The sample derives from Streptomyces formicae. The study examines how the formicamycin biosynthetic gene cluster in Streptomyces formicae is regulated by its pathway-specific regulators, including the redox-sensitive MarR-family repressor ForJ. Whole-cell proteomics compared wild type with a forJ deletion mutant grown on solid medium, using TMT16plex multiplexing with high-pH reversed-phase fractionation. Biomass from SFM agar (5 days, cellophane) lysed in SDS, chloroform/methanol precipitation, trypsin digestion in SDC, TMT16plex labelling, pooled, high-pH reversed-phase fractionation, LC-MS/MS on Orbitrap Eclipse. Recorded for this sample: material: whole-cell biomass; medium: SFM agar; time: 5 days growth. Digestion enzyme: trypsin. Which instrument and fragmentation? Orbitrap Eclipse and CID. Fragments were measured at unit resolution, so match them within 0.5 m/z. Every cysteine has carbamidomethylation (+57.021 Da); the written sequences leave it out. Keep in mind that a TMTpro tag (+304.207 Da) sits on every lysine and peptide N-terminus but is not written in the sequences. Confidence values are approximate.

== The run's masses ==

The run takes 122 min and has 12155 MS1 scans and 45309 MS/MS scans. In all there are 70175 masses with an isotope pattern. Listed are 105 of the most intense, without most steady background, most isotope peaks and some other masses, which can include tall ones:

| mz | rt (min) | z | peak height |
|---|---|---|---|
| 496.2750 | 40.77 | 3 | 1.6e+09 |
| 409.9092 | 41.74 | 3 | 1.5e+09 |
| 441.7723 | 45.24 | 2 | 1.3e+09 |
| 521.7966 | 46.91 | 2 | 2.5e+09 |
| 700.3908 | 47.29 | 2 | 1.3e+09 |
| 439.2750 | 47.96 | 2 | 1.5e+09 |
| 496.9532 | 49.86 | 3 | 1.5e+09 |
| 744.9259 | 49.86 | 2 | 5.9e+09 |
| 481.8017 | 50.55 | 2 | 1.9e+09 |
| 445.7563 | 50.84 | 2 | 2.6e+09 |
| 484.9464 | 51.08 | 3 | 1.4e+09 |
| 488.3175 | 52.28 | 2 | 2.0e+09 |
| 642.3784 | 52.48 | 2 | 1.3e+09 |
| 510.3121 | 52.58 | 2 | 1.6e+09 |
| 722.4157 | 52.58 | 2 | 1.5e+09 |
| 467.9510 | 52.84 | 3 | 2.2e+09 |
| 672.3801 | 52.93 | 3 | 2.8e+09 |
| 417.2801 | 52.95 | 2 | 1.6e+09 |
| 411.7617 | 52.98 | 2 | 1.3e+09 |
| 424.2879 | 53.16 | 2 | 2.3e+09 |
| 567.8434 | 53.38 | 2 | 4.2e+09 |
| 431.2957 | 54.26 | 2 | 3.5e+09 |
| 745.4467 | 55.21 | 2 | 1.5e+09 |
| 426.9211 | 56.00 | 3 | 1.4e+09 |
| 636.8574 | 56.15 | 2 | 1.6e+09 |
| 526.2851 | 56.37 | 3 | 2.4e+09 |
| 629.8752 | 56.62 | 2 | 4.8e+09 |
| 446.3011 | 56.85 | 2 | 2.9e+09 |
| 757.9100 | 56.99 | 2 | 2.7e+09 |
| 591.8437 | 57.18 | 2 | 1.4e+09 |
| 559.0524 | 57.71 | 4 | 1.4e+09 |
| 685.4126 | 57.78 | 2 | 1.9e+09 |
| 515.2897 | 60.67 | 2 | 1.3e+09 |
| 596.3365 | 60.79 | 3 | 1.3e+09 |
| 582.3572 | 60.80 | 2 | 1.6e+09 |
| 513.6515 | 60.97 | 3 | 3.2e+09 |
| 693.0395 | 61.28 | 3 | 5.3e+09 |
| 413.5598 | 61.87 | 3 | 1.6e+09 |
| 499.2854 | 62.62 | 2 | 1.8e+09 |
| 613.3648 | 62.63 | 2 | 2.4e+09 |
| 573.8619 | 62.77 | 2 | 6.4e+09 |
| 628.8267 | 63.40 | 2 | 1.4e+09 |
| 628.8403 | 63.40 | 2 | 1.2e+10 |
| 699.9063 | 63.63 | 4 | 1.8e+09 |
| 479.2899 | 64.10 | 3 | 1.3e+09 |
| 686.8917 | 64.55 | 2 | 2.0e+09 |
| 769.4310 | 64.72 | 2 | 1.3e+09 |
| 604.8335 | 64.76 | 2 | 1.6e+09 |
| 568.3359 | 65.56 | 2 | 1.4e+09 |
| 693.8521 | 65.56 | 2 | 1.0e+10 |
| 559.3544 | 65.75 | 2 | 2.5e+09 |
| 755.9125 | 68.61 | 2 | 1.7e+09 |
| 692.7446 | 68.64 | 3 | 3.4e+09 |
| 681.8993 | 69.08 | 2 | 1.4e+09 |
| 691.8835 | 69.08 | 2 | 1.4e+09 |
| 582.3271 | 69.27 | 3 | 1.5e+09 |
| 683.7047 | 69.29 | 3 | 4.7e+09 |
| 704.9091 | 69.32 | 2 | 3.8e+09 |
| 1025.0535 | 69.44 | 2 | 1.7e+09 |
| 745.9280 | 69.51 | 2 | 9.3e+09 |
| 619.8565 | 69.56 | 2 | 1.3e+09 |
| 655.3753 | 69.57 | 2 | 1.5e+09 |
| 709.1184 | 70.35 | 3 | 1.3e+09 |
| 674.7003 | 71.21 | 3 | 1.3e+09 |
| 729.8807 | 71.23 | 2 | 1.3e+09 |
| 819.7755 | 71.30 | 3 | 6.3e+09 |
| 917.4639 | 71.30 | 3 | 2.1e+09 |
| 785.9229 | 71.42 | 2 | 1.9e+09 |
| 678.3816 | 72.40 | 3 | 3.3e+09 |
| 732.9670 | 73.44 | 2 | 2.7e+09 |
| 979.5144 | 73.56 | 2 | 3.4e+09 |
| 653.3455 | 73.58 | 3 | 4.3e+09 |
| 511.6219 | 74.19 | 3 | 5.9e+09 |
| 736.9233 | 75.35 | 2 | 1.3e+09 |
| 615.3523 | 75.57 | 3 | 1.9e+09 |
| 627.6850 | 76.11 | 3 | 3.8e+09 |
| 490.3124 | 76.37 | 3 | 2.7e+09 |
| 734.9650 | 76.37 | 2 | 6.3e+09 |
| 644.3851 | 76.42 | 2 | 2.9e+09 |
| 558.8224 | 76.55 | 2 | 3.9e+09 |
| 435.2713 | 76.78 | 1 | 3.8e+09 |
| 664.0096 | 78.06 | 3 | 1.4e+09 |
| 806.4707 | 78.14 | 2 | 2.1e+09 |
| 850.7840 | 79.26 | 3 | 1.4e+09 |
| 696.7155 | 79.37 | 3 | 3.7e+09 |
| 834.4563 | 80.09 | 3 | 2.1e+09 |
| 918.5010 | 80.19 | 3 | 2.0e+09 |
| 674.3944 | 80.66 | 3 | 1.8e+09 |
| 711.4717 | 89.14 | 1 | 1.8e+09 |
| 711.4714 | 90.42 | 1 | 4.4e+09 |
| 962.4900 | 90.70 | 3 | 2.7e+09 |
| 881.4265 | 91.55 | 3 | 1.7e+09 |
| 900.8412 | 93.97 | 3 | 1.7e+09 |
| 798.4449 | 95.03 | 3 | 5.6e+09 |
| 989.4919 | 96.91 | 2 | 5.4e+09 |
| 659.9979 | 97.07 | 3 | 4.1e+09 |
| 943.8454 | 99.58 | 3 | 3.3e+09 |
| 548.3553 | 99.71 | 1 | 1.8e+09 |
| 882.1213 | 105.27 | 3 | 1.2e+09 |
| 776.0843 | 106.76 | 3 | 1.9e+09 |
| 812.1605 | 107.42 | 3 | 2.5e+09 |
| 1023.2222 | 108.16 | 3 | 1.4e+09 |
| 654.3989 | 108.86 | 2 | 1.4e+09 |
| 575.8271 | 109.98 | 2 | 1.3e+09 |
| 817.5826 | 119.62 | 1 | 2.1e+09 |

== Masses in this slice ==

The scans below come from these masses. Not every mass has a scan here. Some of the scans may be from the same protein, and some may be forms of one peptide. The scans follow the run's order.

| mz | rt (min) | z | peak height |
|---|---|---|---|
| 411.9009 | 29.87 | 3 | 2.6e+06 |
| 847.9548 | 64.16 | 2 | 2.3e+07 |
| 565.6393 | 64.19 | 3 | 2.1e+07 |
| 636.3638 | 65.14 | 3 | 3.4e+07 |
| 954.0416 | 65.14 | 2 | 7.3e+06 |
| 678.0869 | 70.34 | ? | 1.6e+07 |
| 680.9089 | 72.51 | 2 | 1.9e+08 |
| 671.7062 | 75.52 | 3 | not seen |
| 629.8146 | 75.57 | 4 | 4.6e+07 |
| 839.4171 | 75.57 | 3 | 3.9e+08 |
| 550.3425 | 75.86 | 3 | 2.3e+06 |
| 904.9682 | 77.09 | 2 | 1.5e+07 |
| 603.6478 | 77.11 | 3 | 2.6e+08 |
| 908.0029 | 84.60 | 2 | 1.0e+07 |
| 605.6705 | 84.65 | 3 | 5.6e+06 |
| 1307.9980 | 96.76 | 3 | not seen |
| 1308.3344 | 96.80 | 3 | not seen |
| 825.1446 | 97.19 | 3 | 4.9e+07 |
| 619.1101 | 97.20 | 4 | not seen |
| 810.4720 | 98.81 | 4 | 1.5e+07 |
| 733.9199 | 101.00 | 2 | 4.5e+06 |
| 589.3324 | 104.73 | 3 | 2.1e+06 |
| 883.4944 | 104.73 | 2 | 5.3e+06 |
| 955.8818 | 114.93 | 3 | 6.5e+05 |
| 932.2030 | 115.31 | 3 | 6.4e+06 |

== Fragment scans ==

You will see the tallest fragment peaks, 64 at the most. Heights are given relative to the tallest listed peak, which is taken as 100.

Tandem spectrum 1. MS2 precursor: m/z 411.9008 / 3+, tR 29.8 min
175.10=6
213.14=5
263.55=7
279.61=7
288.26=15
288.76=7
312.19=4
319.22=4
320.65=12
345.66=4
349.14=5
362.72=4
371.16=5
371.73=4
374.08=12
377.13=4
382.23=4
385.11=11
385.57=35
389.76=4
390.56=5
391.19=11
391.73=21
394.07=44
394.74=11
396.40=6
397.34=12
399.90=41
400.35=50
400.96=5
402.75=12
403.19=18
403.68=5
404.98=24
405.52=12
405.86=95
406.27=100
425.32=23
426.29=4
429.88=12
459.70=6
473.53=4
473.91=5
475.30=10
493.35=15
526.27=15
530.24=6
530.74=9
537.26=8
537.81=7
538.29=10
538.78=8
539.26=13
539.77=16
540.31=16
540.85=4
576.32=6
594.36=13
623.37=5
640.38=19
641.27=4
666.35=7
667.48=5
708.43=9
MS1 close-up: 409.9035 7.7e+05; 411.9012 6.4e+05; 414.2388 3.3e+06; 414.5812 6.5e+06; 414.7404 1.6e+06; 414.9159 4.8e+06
Likeliest peptide: STTNTHLR (99%)
Peak assignments: prec-H2O+++ (406.27), y3+ (425.32), y5+ (640.38), y4+ (526.27), y2+ (288.26), b2+ (493.35), b3+ (594.36), y5++ (320.65), b5++ (405.52), b2-H2O+ (475.30), b4+ (708.43), y1+ (175.10), b3-H2O+ (576.32), b6++ (473.91), y3+ isotope (426.29), y5+ isotope (641.27)

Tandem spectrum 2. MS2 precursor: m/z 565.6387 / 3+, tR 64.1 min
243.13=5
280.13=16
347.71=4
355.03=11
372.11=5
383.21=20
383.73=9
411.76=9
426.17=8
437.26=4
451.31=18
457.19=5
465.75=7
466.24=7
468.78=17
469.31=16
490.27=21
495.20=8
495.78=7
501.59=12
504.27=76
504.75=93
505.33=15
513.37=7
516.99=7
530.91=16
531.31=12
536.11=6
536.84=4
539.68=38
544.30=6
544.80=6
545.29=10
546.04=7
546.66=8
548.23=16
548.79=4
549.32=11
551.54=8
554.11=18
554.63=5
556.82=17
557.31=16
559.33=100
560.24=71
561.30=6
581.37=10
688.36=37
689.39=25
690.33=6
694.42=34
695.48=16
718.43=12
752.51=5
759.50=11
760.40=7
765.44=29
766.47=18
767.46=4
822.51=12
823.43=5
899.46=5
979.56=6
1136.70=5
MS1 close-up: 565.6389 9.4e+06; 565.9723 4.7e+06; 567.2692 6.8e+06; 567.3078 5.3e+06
Likeliest peptide: EFLAGNAEPTSVR (99%)
Peak assignments: y5+ (559.33), b7++ (504.75), y6+ (688.36), b3+ (694.42), b4+ (765.44), b4++ (383.21), b4+ isotope (766.47), b6++ (468.78), b3+ isotope (695.48), y5++ (280.13), b5+ (822.51), y10++ (501.59), y7+ (759.50), b2+ (581.37), b5++ (411.76), y9++ (465.75), b5+ isotope (823.43), b8+ (1136.70), y11-H2O++ (548.79), y8++ (437.26)

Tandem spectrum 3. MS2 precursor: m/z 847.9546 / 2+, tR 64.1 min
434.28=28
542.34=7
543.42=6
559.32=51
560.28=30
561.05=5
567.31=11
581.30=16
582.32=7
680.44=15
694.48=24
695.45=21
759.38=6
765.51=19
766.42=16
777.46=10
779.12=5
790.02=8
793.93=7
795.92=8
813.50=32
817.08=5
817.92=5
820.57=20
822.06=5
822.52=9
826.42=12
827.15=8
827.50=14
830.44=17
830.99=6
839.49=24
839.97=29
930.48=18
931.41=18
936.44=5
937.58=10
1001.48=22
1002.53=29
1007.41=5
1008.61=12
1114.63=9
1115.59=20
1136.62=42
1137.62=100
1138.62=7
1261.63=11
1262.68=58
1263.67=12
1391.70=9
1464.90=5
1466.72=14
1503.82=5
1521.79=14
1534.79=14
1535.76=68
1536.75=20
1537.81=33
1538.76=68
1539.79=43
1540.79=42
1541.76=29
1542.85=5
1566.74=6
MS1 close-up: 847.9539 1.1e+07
Same neutral mass as scan 2, in a different charge state and at about the same time. Recurring here: scan 2's b2+, b3+, b4+, b5+, b8+, y5+ and y7+.
Likeliest peptide: EFLAGNAEPTSVR (99%)
Peak assignments: y5+ (559.32), b8+ (1136.62), b1+ (434.28), b3+ (694.48), y10+ (1001.48), b4+ (765.51), y9+ (930.48), b2+ (581.30), y12+ (1261.63), y11+ (1114.63), b5+ (822.52), y5-NH3+ (542.34), b2+ isotope (582.32), y7+ (759.38), b12-NH3+ (1503.82), b6+ (936.44)

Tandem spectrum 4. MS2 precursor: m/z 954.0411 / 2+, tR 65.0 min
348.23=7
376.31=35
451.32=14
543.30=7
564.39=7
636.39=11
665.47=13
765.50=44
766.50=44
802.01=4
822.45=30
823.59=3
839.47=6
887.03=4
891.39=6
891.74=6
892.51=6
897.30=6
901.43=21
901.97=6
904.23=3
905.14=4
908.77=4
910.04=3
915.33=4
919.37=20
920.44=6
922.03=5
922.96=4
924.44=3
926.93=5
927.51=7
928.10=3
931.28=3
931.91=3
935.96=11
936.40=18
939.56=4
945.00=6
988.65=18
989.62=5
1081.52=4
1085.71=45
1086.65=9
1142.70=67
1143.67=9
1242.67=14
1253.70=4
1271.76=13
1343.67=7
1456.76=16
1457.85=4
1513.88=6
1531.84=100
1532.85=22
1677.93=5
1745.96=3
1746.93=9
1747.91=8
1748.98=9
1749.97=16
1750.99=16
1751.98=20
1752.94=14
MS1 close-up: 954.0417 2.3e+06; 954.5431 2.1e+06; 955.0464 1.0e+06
Likeliest peptide: APYEGPPPETLK (99%)
Peak assignments: y11+ (1531.84), y8+ (1142.70), y7+ (1085.71), y11++ (766.50), b4+ (765.50), b1+ (376.31), b5+ (822.45), y11+ isotope (1532.85), b6-H2O+ (901.43), b6+ (919.37), y6+ (988.65), b11+ (1456.76), y1+ (451.32), b9+ (1242.67), y3+ (665.47), y9+ (1271.76), b3+ (636.39), y8+ isotope (1143.67), y7+ isotope (1086.65), y2+ (564.39), a1+ (348.23), b10+ (1343.67), y7++ (543.30), y11-H2O+ (1513.88), b6+ isotope (920.44), prec-H2O++ (945.00), y6+ isotope (989.62), y9-H2O+ (1253.70), b11+ isotope (1457.85), b5+ isotope (823.59)

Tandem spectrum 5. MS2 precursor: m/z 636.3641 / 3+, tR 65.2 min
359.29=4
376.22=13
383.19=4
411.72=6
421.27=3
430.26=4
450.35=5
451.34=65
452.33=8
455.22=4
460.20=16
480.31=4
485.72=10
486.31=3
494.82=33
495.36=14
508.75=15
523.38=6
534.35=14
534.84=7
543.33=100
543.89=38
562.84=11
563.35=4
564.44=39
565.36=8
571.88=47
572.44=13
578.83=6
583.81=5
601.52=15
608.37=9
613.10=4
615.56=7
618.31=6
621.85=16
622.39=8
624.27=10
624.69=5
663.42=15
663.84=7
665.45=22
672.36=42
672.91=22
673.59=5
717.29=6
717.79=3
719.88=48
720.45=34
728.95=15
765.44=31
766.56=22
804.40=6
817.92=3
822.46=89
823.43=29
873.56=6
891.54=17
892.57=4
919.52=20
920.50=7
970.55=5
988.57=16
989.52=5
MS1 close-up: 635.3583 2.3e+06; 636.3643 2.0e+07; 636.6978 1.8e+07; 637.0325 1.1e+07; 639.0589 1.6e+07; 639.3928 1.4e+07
The same neutral mass as scan 4, in a different charge state and at about the same time. The peaks in common include that scan's b4+, b5+, b6+, y1+, y2+, y3+, y6+ and y7++.
Likeliest peptide: APYEGPPPETLK (99%)
Peak assignments: y7++ (543.33), b5+ (822.46), y1+ (451.34), b11-H2O++ (719.88), y8++ (571.88), b10++ (672.36), y2+ (564.44), y6++ (494.82), b4+ (765.44), b5+ isotope (823.43), y3+ (665.45), b6+ (919.52), y5+ (891.54), y6+ (988.57), b6++ (460.20), b9++ (621.85), b10-H2O++ (663.42), b11++ (728.95), b7++ (508.75), y7-H2O++ (534.35), b1+ (376.22), y8-H2O++ (562.84), a3+ (608.37), y1+ isotope (452.33), y2+ isotope (565.36), b6+ isotope (920.50), b5-H2O+ (804.40), y5-H2O+ (873.56), y6+ isotope (989.52), y5+ isotope (892.57)

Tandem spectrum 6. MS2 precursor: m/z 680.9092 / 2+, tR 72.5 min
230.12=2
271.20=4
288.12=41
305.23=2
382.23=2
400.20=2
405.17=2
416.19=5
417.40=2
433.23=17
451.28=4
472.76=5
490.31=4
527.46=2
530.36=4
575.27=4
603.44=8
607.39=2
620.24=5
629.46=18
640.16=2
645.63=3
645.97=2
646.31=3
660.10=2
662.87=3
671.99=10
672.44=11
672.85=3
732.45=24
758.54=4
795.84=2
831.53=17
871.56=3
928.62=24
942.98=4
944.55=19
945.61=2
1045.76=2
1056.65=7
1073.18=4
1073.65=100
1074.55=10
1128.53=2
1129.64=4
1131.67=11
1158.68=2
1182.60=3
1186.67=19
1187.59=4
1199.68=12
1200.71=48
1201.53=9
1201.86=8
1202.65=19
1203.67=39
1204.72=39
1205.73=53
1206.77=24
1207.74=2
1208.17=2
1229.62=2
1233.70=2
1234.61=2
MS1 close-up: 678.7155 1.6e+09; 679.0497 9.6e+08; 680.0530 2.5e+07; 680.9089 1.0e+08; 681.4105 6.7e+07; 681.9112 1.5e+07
Likeliest peptide: QGIEVIEIR (99%)
Peak assignments: b7+ (1073.65), y2+ (288.12), b4+ (732.45), y8+ (928.62), b8+ (1186.67), b6+ (944.55), y5+ (629.46), b1+ (433.23), b5+ (831.53), b7+ isotope (1074.55), prec-H2O++ (671.99), b3+ (603.44), b7-NH3+ (1056.65), b2+ (490.31), y6+ (758.54), y4+ (530.36), y2-NH3+ (271.20), a3+ (575.27), b8+ isotope (1187.59), y7+ (871.56), y3-NH3+ (400.20), b6+ isotope (945.61), a8+ (1158.68)

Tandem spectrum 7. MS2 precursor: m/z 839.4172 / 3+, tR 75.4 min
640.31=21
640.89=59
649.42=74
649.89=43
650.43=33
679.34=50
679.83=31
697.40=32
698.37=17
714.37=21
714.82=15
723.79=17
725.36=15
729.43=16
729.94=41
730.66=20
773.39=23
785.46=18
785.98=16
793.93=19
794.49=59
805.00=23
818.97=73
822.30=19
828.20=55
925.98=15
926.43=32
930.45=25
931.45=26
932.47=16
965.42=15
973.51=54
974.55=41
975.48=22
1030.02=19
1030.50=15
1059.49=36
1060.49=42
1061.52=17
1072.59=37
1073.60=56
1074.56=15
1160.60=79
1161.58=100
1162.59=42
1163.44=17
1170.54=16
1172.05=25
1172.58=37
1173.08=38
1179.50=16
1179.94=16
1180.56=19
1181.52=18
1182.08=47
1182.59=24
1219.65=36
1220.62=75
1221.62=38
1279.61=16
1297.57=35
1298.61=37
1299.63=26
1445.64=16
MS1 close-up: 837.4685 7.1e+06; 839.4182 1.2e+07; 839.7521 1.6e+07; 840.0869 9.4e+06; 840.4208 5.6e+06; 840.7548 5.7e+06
Likeliest peptide: ATYGFEVFHTEVNEEQGVR (99%)
Peak assignments: y10+ (1160.60), y11++ (649.42), b6+ (973.51), b9++ or b4-H2O+ (679.34), b6+ isotope (974.55), b7+ (1072.59), b8+ (1219.65), y9+ (1059.49), y11+ (1297.57), b4+ (697.40), y8+ (930.45), b18++ (1172.05), b3+ or y11-H2O++ (640.31), b11++ (793.93), b4+ isotope (698.37), b10++ (729.43), y11-H2O+ (1279.61)

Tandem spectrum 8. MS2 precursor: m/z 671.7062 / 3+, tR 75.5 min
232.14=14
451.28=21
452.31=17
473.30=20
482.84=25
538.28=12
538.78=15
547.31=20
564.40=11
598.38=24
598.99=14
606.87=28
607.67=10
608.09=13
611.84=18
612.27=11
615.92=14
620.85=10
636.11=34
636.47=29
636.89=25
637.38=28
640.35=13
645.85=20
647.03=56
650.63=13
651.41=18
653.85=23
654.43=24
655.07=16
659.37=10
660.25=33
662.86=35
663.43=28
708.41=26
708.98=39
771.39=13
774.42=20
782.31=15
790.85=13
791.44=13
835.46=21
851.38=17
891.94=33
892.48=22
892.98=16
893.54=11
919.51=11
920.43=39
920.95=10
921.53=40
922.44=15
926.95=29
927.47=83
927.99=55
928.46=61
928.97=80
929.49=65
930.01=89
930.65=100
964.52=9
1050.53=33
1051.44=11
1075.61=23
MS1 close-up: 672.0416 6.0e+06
Likeliest peptide: no peptide assigned

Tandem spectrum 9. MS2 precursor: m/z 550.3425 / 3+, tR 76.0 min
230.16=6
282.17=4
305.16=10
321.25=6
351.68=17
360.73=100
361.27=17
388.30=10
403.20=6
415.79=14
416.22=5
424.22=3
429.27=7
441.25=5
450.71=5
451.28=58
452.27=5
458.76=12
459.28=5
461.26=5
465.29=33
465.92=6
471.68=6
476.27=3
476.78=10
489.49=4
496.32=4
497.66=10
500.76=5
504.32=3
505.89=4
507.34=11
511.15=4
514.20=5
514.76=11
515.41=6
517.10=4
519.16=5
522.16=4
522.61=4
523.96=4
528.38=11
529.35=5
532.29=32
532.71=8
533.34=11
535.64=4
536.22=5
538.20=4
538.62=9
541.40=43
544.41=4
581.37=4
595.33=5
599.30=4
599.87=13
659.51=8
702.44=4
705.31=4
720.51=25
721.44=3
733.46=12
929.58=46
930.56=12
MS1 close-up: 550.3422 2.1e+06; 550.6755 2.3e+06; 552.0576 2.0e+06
Likeliest peptide: SLDIPVPATK (90%)
Peak assignments: y4++ (360.73), y1+ (451.28), b6+ (929.58), b6++ (465.29), y4+ (720.51), b5++ (415.79), b9++ (599.87), b4+ (733.46), y6++ (458.76), b6+ isotope (930.56), y7++ (515.41), y1+ isotope (452.27), y4-H2O+ (702.44), y4+ isotope (721.44)

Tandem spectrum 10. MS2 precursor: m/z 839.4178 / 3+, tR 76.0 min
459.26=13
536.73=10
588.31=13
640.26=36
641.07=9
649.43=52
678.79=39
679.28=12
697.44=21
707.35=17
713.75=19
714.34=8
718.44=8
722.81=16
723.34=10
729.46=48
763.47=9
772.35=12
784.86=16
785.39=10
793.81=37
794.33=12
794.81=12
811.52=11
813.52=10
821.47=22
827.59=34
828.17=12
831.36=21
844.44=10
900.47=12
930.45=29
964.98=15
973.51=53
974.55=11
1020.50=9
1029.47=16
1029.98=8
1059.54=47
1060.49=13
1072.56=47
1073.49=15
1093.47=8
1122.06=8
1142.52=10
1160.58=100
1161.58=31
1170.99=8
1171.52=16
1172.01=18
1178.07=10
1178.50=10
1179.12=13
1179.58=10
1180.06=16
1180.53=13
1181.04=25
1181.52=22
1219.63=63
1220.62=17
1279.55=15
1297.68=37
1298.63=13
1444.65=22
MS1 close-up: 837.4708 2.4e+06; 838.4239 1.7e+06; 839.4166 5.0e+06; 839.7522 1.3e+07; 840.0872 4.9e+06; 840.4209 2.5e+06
Same precursor as scan 7. The peaks in common include that scan's b8+, b10++, b11++, y8+, y9+, y10+, y11+ and y11++.
Likeliest peptide: ATYGFEVFHTEVNEEQGVR (99%)
Peak assignments: y10+ (1160.58), b8+ (1219.63), b6+ (973.51), y11++ (649.43), b10++ (729.46), b7+ (1072.56), y9+ (1059.54), b9++ (678.79), b11++ (793.81), y11+ (1297.68), b3+ (640.26), y10+ isotope (1161.58), y8+ (930.45), y12+ (1444.65), b4+ (697.44), y7+ (831.36), b8+ isotope (1220.62), b11-H2O++ (784.86), y12++ (722.81), b15++ (1029.47), b18++ (1171.52), b14++ (964.98), b7+ isotope (1073.49), y4+ (459.26), y9+ isotope (1060.49), y11+ isotope (1298.63), y5+ (588.31), y13++ (772.35), b13++ (900.47), b6+ isotope (974.55), y10-H2O+ (1142.52), b5+ (844.44), y17++ or b15-H2O++ (1020.50), y13-H2O++ (763.47), b3+ isotope (641.07), b16++ (1093.47), b17++ (1122.06)

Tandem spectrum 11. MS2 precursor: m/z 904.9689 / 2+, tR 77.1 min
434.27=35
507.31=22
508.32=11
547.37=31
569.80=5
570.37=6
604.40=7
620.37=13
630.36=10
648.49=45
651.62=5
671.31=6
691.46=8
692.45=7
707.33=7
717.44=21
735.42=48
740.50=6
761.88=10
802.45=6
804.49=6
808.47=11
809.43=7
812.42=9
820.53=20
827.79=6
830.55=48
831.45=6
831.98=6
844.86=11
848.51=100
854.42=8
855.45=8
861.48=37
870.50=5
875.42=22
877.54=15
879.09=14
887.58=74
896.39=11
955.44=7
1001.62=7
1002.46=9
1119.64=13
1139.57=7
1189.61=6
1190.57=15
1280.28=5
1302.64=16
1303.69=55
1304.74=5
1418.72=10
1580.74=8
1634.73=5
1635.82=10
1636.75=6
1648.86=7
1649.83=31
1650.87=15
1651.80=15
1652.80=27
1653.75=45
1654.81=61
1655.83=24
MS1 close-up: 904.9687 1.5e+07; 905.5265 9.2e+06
Likeliest peptide: SDLAYFHYYGLR (90%)
Peak assignments: b2+ (507.31), y10+ (1302.64), b3+ (620.37), y6+ (808.47), b4+ (691.46), b5+ (854.42), y7+ (955.44), b6+ (1001.62), y6+ isotope (809.43), y5+ (671.31), y9+ (1189.61), b11+ (1634.73), b7++ (569.80)

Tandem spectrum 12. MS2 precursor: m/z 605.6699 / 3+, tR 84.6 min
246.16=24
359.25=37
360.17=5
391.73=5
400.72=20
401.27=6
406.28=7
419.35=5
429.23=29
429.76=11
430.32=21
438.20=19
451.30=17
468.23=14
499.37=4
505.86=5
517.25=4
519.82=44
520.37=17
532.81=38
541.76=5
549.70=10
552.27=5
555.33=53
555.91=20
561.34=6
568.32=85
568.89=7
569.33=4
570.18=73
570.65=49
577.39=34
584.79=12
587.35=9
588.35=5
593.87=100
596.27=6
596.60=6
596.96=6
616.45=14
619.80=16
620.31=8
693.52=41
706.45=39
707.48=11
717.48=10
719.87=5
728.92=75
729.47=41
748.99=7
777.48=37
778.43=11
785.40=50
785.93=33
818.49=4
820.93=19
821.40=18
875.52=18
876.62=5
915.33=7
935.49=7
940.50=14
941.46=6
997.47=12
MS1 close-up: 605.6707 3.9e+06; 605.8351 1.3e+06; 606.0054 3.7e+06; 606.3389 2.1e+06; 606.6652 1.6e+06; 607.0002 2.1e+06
Likeliest peptide: TPLTTGYAEFALAR (99%)
Peak assignments: b11++ (728.92), b8++ (555.33), b12++ (785.40), b7++ (519.82), b10++ (693.52), y6+ (706.45), y7+ (777.48), y3+ (359.25), y5+ (577.39), y2+ (246.16), y4+ (430.32), b13++ (820.93), b6+ (875.52), b9++ (619.80), y8+ (940.50), b3+ (616.45), y9+ (997.47), y6+ isotope (707.48), y7+ isotope (778.43), y10++ (549.70), b4+ (717.48), b1+ (406.28), y8+ isotope (941.46), y3+ isotope (360.17), b6+ isotope (876.62), b11-H2O++ (719.87), b5+ (818.49), y9++ (499.37)

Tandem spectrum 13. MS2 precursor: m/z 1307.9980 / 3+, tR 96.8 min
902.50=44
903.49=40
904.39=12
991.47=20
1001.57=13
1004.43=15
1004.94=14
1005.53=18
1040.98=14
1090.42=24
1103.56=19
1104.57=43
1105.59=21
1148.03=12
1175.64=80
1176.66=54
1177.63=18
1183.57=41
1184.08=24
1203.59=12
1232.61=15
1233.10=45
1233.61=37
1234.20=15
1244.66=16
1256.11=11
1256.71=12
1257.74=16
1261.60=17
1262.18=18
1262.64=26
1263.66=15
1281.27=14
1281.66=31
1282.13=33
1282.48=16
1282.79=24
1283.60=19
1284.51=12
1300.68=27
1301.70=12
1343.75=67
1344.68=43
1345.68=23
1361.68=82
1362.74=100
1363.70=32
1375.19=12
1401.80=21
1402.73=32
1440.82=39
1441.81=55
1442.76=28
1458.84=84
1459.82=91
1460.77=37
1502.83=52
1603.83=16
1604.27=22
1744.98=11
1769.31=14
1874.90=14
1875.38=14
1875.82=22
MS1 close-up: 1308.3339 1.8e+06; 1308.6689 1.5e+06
Likeliest peptide: VDGSAEQLASVGNDFDVAVDAVGTPTTVNACVALVR (90%)
Peak assignments: y14+ isotope (1459.82), y14+ (1458.84), b11+ (1361.68), b9+ (1175.64), b11-H2O+ (1343.75), b9+ isotope (1176.66), b22++ (1233.10), y8+ (902.50), b11-H2O+ isotope (1344.68), b8+ (1104.57), b21++ (1183.57), y12+ (1300.68), b10+ (1262.64), b8+ isotope (1105.59), y13+ or b26-H2O++ (1401.80), b7+ (991.47), b23++ (1261.60), b10-H2O+ (1244.66), b10+ isotope (1263.66), b18++ (1040.98), b35++ (1874.90), y25++ (1281.27), y9+ (1001.57), y11+ (1203.59), y12+ isotope (1301.70), b20++ (1148.03)

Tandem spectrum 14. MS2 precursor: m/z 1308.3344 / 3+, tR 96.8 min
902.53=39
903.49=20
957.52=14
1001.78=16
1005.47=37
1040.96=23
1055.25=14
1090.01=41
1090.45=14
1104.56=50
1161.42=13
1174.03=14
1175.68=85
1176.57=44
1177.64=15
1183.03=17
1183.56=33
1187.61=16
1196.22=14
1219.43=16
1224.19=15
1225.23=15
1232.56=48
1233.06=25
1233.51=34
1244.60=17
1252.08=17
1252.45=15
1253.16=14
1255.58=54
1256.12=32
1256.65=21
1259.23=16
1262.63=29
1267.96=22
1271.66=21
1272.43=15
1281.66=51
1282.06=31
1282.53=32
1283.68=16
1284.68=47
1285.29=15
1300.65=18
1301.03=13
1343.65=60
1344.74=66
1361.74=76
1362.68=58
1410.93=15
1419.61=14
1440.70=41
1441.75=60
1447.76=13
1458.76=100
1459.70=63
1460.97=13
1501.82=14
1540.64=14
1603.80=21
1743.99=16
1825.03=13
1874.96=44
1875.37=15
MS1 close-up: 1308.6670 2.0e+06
Likeliest peptide: VDGSAEQLASVGNDFDVAVDAVGTPTTVNACVALVR picked at isotope +1 (60%) / VDGSAEQLASVGN(+0.98)DFDVAVDAVGTPTTVNACVALVR (30%)
Peak assignments under the best match: y14+ (1458.76), b9+ (1175.68), b11+ (1361.74), b11-NH3+ (1344.74), y14+ isotope (1459.70), b11+ isotope (1362.68), b8+ (1104.56), b22++ (1232.56), b9+ isotope (1176.57), b19++ (1090.01), y8+ (902.53), b21++ (1183.56), b10+ (1262.63), y8+ isotope (903.49), y12+ (1300.65), b10-H2O+ (1244.60), y17+ (1743.99), b26++ (1410.93), b28-H2O++ (1501.82), b21-H2O++ (1174.03), y19++ (957.52), b34++ (1825.03)

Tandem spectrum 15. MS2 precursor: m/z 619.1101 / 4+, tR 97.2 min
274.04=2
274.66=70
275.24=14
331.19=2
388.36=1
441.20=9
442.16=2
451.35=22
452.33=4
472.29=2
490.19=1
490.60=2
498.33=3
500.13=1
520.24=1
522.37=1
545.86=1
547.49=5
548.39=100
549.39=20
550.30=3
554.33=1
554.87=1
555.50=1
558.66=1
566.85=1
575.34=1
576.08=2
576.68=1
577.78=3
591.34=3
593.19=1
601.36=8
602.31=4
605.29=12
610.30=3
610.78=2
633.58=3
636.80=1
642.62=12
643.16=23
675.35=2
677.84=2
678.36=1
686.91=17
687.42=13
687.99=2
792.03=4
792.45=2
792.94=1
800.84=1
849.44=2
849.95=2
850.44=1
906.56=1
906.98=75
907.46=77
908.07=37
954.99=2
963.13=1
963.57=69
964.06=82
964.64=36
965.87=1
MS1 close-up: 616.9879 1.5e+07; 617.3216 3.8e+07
Likeliest peptide: LPELLTHTYPLDDLPK (98%)
Peak assignments: y2+ (548.39), b13++ (907.46), y2++ (274.66), b14++ (963.57), y1+ (451.35), y2+ isotope (549.39), b9++ (686.91), b8++ (605.29), b11++ (792.03), y1+ isotope (452.33), b12++ (849.44)

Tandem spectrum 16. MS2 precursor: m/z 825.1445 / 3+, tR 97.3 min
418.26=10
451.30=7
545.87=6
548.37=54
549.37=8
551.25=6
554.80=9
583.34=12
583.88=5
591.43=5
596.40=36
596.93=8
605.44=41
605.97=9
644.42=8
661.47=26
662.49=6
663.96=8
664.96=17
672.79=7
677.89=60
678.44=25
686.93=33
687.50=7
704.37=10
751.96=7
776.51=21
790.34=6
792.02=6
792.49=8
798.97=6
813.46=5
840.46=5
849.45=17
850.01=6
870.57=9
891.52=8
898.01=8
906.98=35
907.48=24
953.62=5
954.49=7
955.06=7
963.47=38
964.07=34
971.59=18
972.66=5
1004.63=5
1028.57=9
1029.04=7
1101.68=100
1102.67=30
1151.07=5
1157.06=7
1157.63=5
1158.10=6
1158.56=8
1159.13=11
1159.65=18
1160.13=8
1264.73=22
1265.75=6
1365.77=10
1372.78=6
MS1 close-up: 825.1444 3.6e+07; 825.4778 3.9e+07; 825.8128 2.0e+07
The same neutral mass as scan 15, in a different charge state and at about the same time. Shared peaks include that scan's b8++, b9++, b11++, b12++, b13++, b14++, y1+ and y2+.
Likeliest peptide: LPELLTHTYPLDDLPK (99%)
Peak assignments: y7+ (1101.68), b9-H2O++ (677.89), y2+ (548.37), b8++ (605.44), b14++ (963.47), b8-H2O++ (596.40), b13++ (906.98), b9++ (686.93), y7+ isotope (1102.67), y3+ (661.47), y8+ (1264.73), y4+ (776.51), b6+ (971.59), b12++ (849.45), b1+ (418.26), y9+ (1365.77), y15++ (1028.57), b7++ (554.80), b5+ (870.57), y5+ (891.52), b13-H2O++ (898.01), y2+ isotope (549.37), y1+ (451.30), y10++ (751.96), b9+ (1372.78), y3+ isotope (662.49), y8+ isotope (1265.75), b11++ (792.02), b6+ isotope (972.66), b6-H2O+ (953.62), y6+ (1004.63), b12-H2O++ (840.46)

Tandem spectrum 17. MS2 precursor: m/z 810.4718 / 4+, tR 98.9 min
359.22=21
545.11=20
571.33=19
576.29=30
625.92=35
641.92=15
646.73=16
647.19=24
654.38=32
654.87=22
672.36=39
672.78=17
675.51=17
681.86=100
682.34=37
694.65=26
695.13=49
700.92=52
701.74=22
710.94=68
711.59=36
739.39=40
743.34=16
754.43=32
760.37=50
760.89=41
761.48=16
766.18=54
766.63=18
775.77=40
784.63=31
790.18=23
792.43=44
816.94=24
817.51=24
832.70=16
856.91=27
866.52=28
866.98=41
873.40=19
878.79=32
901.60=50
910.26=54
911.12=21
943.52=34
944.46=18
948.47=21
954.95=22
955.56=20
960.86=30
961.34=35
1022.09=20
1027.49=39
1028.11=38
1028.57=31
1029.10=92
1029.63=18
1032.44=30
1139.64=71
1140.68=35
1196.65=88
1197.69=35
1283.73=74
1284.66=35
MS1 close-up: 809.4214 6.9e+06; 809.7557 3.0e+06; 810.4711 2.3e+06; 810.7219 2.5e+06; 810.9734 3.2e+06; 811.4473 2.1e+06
Likeliest peptide: ADDKLVGIVLVSHSGPVAEAVVDLAR (99%)
Peak assignments: b14+++ (681.86), y12+ (1196.65), y13+ (1283.73), y11+ (1139.64), y14++ or b8++ (710.94), y18++ or b12++ (910.26), b15+++ (700.92), y6+ (672.36), y12+ isotope (1197.69), y13+ isotope (1284.66), b6++ (625.92), y11+ isotope (1140.68), y9+ (943.52), y15++ (754.43), y23+++ (878.79), b5++ (576.29), b11++ (866.52), b10++ (817.51), b18+++ (790.18), b7++ (654.87), y3+ (359.22), b14++ (1022.09), y9+ isotope (944.46), y7+ (743.34)

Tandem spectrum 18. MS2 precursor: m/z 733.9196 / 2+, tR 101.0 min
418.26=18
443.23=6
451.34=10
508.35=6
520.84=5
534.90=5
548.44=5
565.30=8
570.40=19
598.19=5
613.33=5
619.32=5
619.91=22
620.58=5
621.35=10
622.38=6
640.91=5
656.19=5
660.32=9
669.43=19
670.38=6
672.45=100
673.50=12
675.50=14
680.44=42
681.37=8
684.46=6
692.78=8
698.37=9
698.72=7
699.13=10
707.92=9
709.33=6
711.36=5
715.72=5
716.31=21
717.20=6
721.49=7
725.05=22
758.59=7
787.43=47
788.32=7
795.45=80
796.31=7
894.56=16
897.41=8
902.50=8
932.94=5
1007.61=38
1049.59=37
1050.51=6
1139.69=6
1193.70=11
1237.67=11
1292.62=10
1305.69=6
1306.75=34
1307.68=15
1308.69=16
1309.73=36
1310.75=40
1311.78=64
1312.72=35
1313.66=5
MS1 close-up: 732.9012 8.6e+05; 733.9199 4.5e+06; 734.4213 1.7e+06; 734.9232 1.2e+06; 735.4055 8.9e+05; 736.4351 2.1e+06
Likeliest peptide: LFDDVLWVR (99%)
Peak assignments: y5+ (672.45), b4+ (795.45), y6+ (787.43), b3+ (680.44), b6+ (1007.61), y8+ (1049.59), prec-H2O++ (725.05), b1+ (418.26), b5+ (894.56), y5+ isotope (673.50), b7+ (1193.70), b8+ (1292.62), b3+ isotope (681.37), y7+ (902.50), b2+ (565.30), y6+ isotope (788.32), b4+ isotope (796.31), y3-NH3+ (443.23), y8+ isotope (1050.51)

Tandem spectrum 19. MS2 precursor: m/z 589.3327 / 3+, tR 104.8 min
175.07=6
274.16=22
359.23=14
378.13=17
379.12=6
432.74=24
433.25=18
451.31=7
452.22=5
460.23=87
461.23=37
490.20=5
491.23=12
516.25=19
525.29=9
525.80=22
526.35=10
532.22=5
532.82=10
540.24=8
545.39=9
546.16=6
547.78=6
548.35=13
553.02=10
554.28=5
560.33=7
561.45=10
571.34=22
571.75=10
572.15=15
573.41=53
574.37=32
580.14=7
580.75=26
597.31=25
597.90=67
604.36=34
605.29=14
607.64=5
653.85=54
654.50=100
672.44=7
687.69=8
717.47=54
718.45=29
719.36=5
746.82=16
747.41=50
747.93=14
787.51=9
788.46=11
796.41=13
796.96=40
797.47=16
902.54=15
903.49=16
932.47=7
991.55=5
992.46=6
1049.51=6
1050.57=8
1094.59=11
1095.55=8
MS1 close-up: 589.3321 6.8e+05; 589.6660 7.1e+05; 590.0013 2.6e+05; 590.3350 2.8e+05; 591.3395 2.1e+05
Against scan 18, this peptide measures about 299.15 Da heavier. Shared peaks include scan 18's y5+, y7+ and y8+. Moved by the same mass: scan 18's b1+ to 717.47 (b4+ here), b4+ to 1094.59 (b7+ here).
Likeliest peptide: DALLFDDVLWVR (99%)
Peak assignments: y3+ (460.23), b9++ (653.85), b4+ (717.47), y4+ (573.41), y3+ isotope (461.23), b3+ (604.36), b4+ isotope (718.45), b8++ (597.31), b5++ (432.74), y2+ (274.16), y8-H2O++ (516.25), b10++ (746.82), y7+ (902.54), b3+ isotope (605.29), b4++ (359.23), b11++ (796.41), b2+ (491.23), b7+ (1094.59), y8++ (525.29), y6+ or b11-H2O++ (787.51), b7+ isotope (1095.55), y5+ (672.44), b7++ (547.78), y8+ (1049.51), y1+ (175.07), b6++ (490.20)

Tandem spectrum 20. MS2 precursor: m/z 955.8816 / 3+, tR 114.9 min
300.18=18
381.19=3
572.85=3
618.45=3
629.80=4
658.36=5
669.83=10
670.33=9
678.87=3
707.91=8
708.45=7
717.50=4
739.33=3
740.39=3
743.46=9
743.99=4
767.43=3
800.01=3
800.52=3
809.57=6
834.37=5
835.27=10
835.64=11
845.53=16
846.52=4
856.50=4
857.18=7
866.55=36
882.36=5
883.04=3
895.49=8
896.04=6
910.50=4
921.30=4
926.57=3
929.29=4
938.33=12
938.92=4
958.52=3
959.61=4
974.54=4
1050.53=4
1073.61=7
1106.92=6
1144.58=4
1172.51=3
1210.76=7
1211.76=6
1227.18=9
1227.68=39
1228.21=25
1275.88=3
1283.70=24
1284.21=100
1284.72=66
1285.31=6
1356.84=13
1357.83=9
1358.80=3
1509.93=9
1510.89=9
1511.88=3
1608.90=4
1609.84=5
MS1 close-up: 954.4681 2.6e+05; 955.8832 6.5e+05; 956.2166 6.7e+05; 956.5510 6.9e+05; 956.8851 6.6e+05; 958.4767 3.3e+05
Likeliest peptide: EIAVGALPDSVPFEQGAILQLLPLA (90%)
Peak assignments: b22++ (1284.21), b21++ (1227.68), y3+ (300.18), b6+ (845.53), b11+ (1356.84), y14+ (1509.93), b11+ isotope (1357.83), y14+ isotope (1510.89), b19++ (1106.92), b4+ (717.50), b14-H2O++ (856.50), b6+ isotope (846.52), y15+ (1608.90), b3+ (618.45), y7+ (767.43)

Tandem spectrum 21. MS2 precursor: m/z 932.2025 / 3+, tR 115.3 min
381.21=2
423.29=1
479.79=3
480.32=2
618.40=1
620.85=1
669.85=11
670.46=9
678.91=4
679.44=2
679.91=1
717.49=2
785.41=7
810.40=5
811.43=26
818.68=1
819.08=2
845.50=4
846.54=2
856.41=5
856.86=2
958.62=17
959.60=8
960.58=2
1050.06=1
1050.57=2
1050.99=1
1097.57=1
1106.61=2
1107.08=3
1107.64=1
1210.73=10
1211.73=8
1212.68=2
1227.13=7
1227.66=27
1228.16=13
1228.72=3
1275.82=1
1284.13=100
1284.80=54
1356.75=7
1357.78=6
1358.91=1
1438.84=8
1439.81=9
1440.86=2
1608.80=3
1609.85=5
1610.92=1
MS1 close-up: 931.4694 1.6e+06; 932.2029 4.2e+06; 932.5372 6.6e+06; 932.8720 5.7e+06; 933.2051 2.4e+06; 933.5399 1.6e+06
Relative to scan 20, this peptide measures about 71.04 Da lighter. Shared peaks include scan 20's b6+, b11+, b19++, b21++ and b22++. Moved by the same mass: that scan's y14+ to 1438.84 (y13+ here).
Likeliest peptide: EIAVGALPDSVPFEQGAILQLLPL (60%)
Peak assignments: b22++ (1284.13), b21++ (1227.66), b7+ (958.62), y13+ isotope (1439.81), b7+ isotope (959.60), y13+ (1438.84), b11+ (1356.75), b11+ isotope (1357.78), b14-H2O++ (856.41), b11++ (678.91), b6+ (845.50), b7++ (479.79), b19++ (1107.08), y6-NH3+ (679.44), b6+ isotope (846.54)

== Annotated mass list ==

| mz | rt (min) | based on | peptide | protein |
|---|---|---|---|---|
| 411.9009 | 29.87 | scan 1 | STTNTHLR | arcA |
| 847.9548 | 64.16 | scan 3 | EFLAGNAEPTSVR | arcA |
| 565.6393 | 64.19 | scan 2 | EFLAGNAEPTSVR | arcA |
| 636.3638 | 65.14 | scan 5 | APYEGPPPETLK | Putative Zinc-containing dehydrogenase (A0A291QJI8) |
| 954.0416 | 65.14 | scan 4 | APYEGPPPETLK | Putative Zinc-containing dehydrogenase (A0A291QJI8) |
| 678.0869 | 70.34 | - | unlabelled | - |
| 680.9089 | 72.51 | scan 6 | QGIEVIEIR | arcA |
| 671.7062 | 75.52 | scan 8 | unlabelled | - |
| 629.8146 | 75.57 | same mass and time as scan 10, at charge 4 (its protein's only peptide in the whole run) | ATYGFEVFHTEVNEEQGVR | mce (rests on one peptide) |
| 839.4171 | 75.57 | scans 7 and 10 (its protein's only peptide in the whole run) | ATYGFEVFHTEVNEEQGVR | mce (rests on one peptide) |
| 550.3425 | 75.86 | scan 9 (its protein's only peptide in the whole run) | SLDIPVPATK | Purple acid phosphatase/fibronectin domain protein (A0A291QME8) (rests on one peptide) |
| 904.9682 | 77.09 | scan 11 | SDLAYFHYYGLR | Putative Zinc-containing dehydrogenase (A0A291QJI8) |
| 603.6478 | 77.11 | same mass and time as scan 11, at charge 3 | SDLAYFHYYGLR | Putative Zinc-containing dehydrogenase (A0A291QJI8) |
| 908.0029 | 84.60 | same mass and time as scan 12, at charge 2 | TPLTTGYAEFALAR | Putative Zinc-containing dehydrogenase (A0A291QJI8) |
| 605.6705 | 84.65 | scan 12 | TPLTTGYAEFALAR | Putative Zinc-containing dehydrogenase (A0A291QJI8) |
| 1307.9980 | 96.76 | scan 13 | VDGSAEQLASVGNDFDVAVDAVGTPTTVNACVALVR | Putative Zinc-containing dehydrogenase (A0A291QJI8) |
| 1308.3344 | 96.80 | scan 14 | VDGSAEQLASVGNDFDVAVDAVGTPTTVNACVALVR picked at isotope +1 (uncertain) | Putative Zinc-containing dehydrogenase (A0A291QJI8) |
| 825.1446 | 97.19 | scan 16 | LPELLTHTYPLDDLPK | Putative Zinc-containing dehydrogenase (A0A291QJI8) |
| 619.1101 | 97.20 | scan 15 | LPELLTHTYPLDDLPK | Putative Zinc-containing dehydrogenase (A0A291QJI8) |
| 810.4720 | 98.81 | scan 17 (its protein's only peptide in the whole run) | ADDKLVGIVLVSHSGPVAEAVVDLAR | Phosphoenolpyruvate-dihydroxyacetone phosphotransferase, subunit DhaM, DHA-specific IIA component (A0A291Q265) (rests on one peptide) |
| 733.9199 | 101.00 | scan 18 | LFDDVLWVR | arcA |
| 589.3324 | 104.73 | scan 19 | DALLFDDVLWVR | arcA |
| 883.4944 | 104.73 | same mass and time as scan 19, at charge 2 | DALLFDDVLWVR | arcA |
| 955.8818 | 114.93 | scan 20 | EIAVGALPDSVPFEQGAILQLLPLA | Putative Zinc-containing dehydrogenase (A0A291QJI8) |
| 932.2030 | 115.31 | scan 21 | EIAVGALPDSVPFEQGAILQLLPL (uncertain) | Putative Zinc-containing dehydrogenase (A0A291QJI8), if the peptide is right |

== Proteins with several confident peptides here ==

- Scans 1, 2, 3, 6, 18 and 19: 5 peptides of Arginine deiminase (arcA, A0A291QI64). These scans cover residues 33-44, 126-138, 367-374 and 376-384 of its 410 residues.
- Scans 4, 5, 11, 12, 13, 14, 15, 16 and 20: 6 peptides of Putative Zinc-containing dehydrogenase (KY5_6962, A0A291QJI8). These scans cover residues 89-100, 136-174, 235-270, 332-347 and 365-376 of its 381 residues. Scan 21 may belong here too.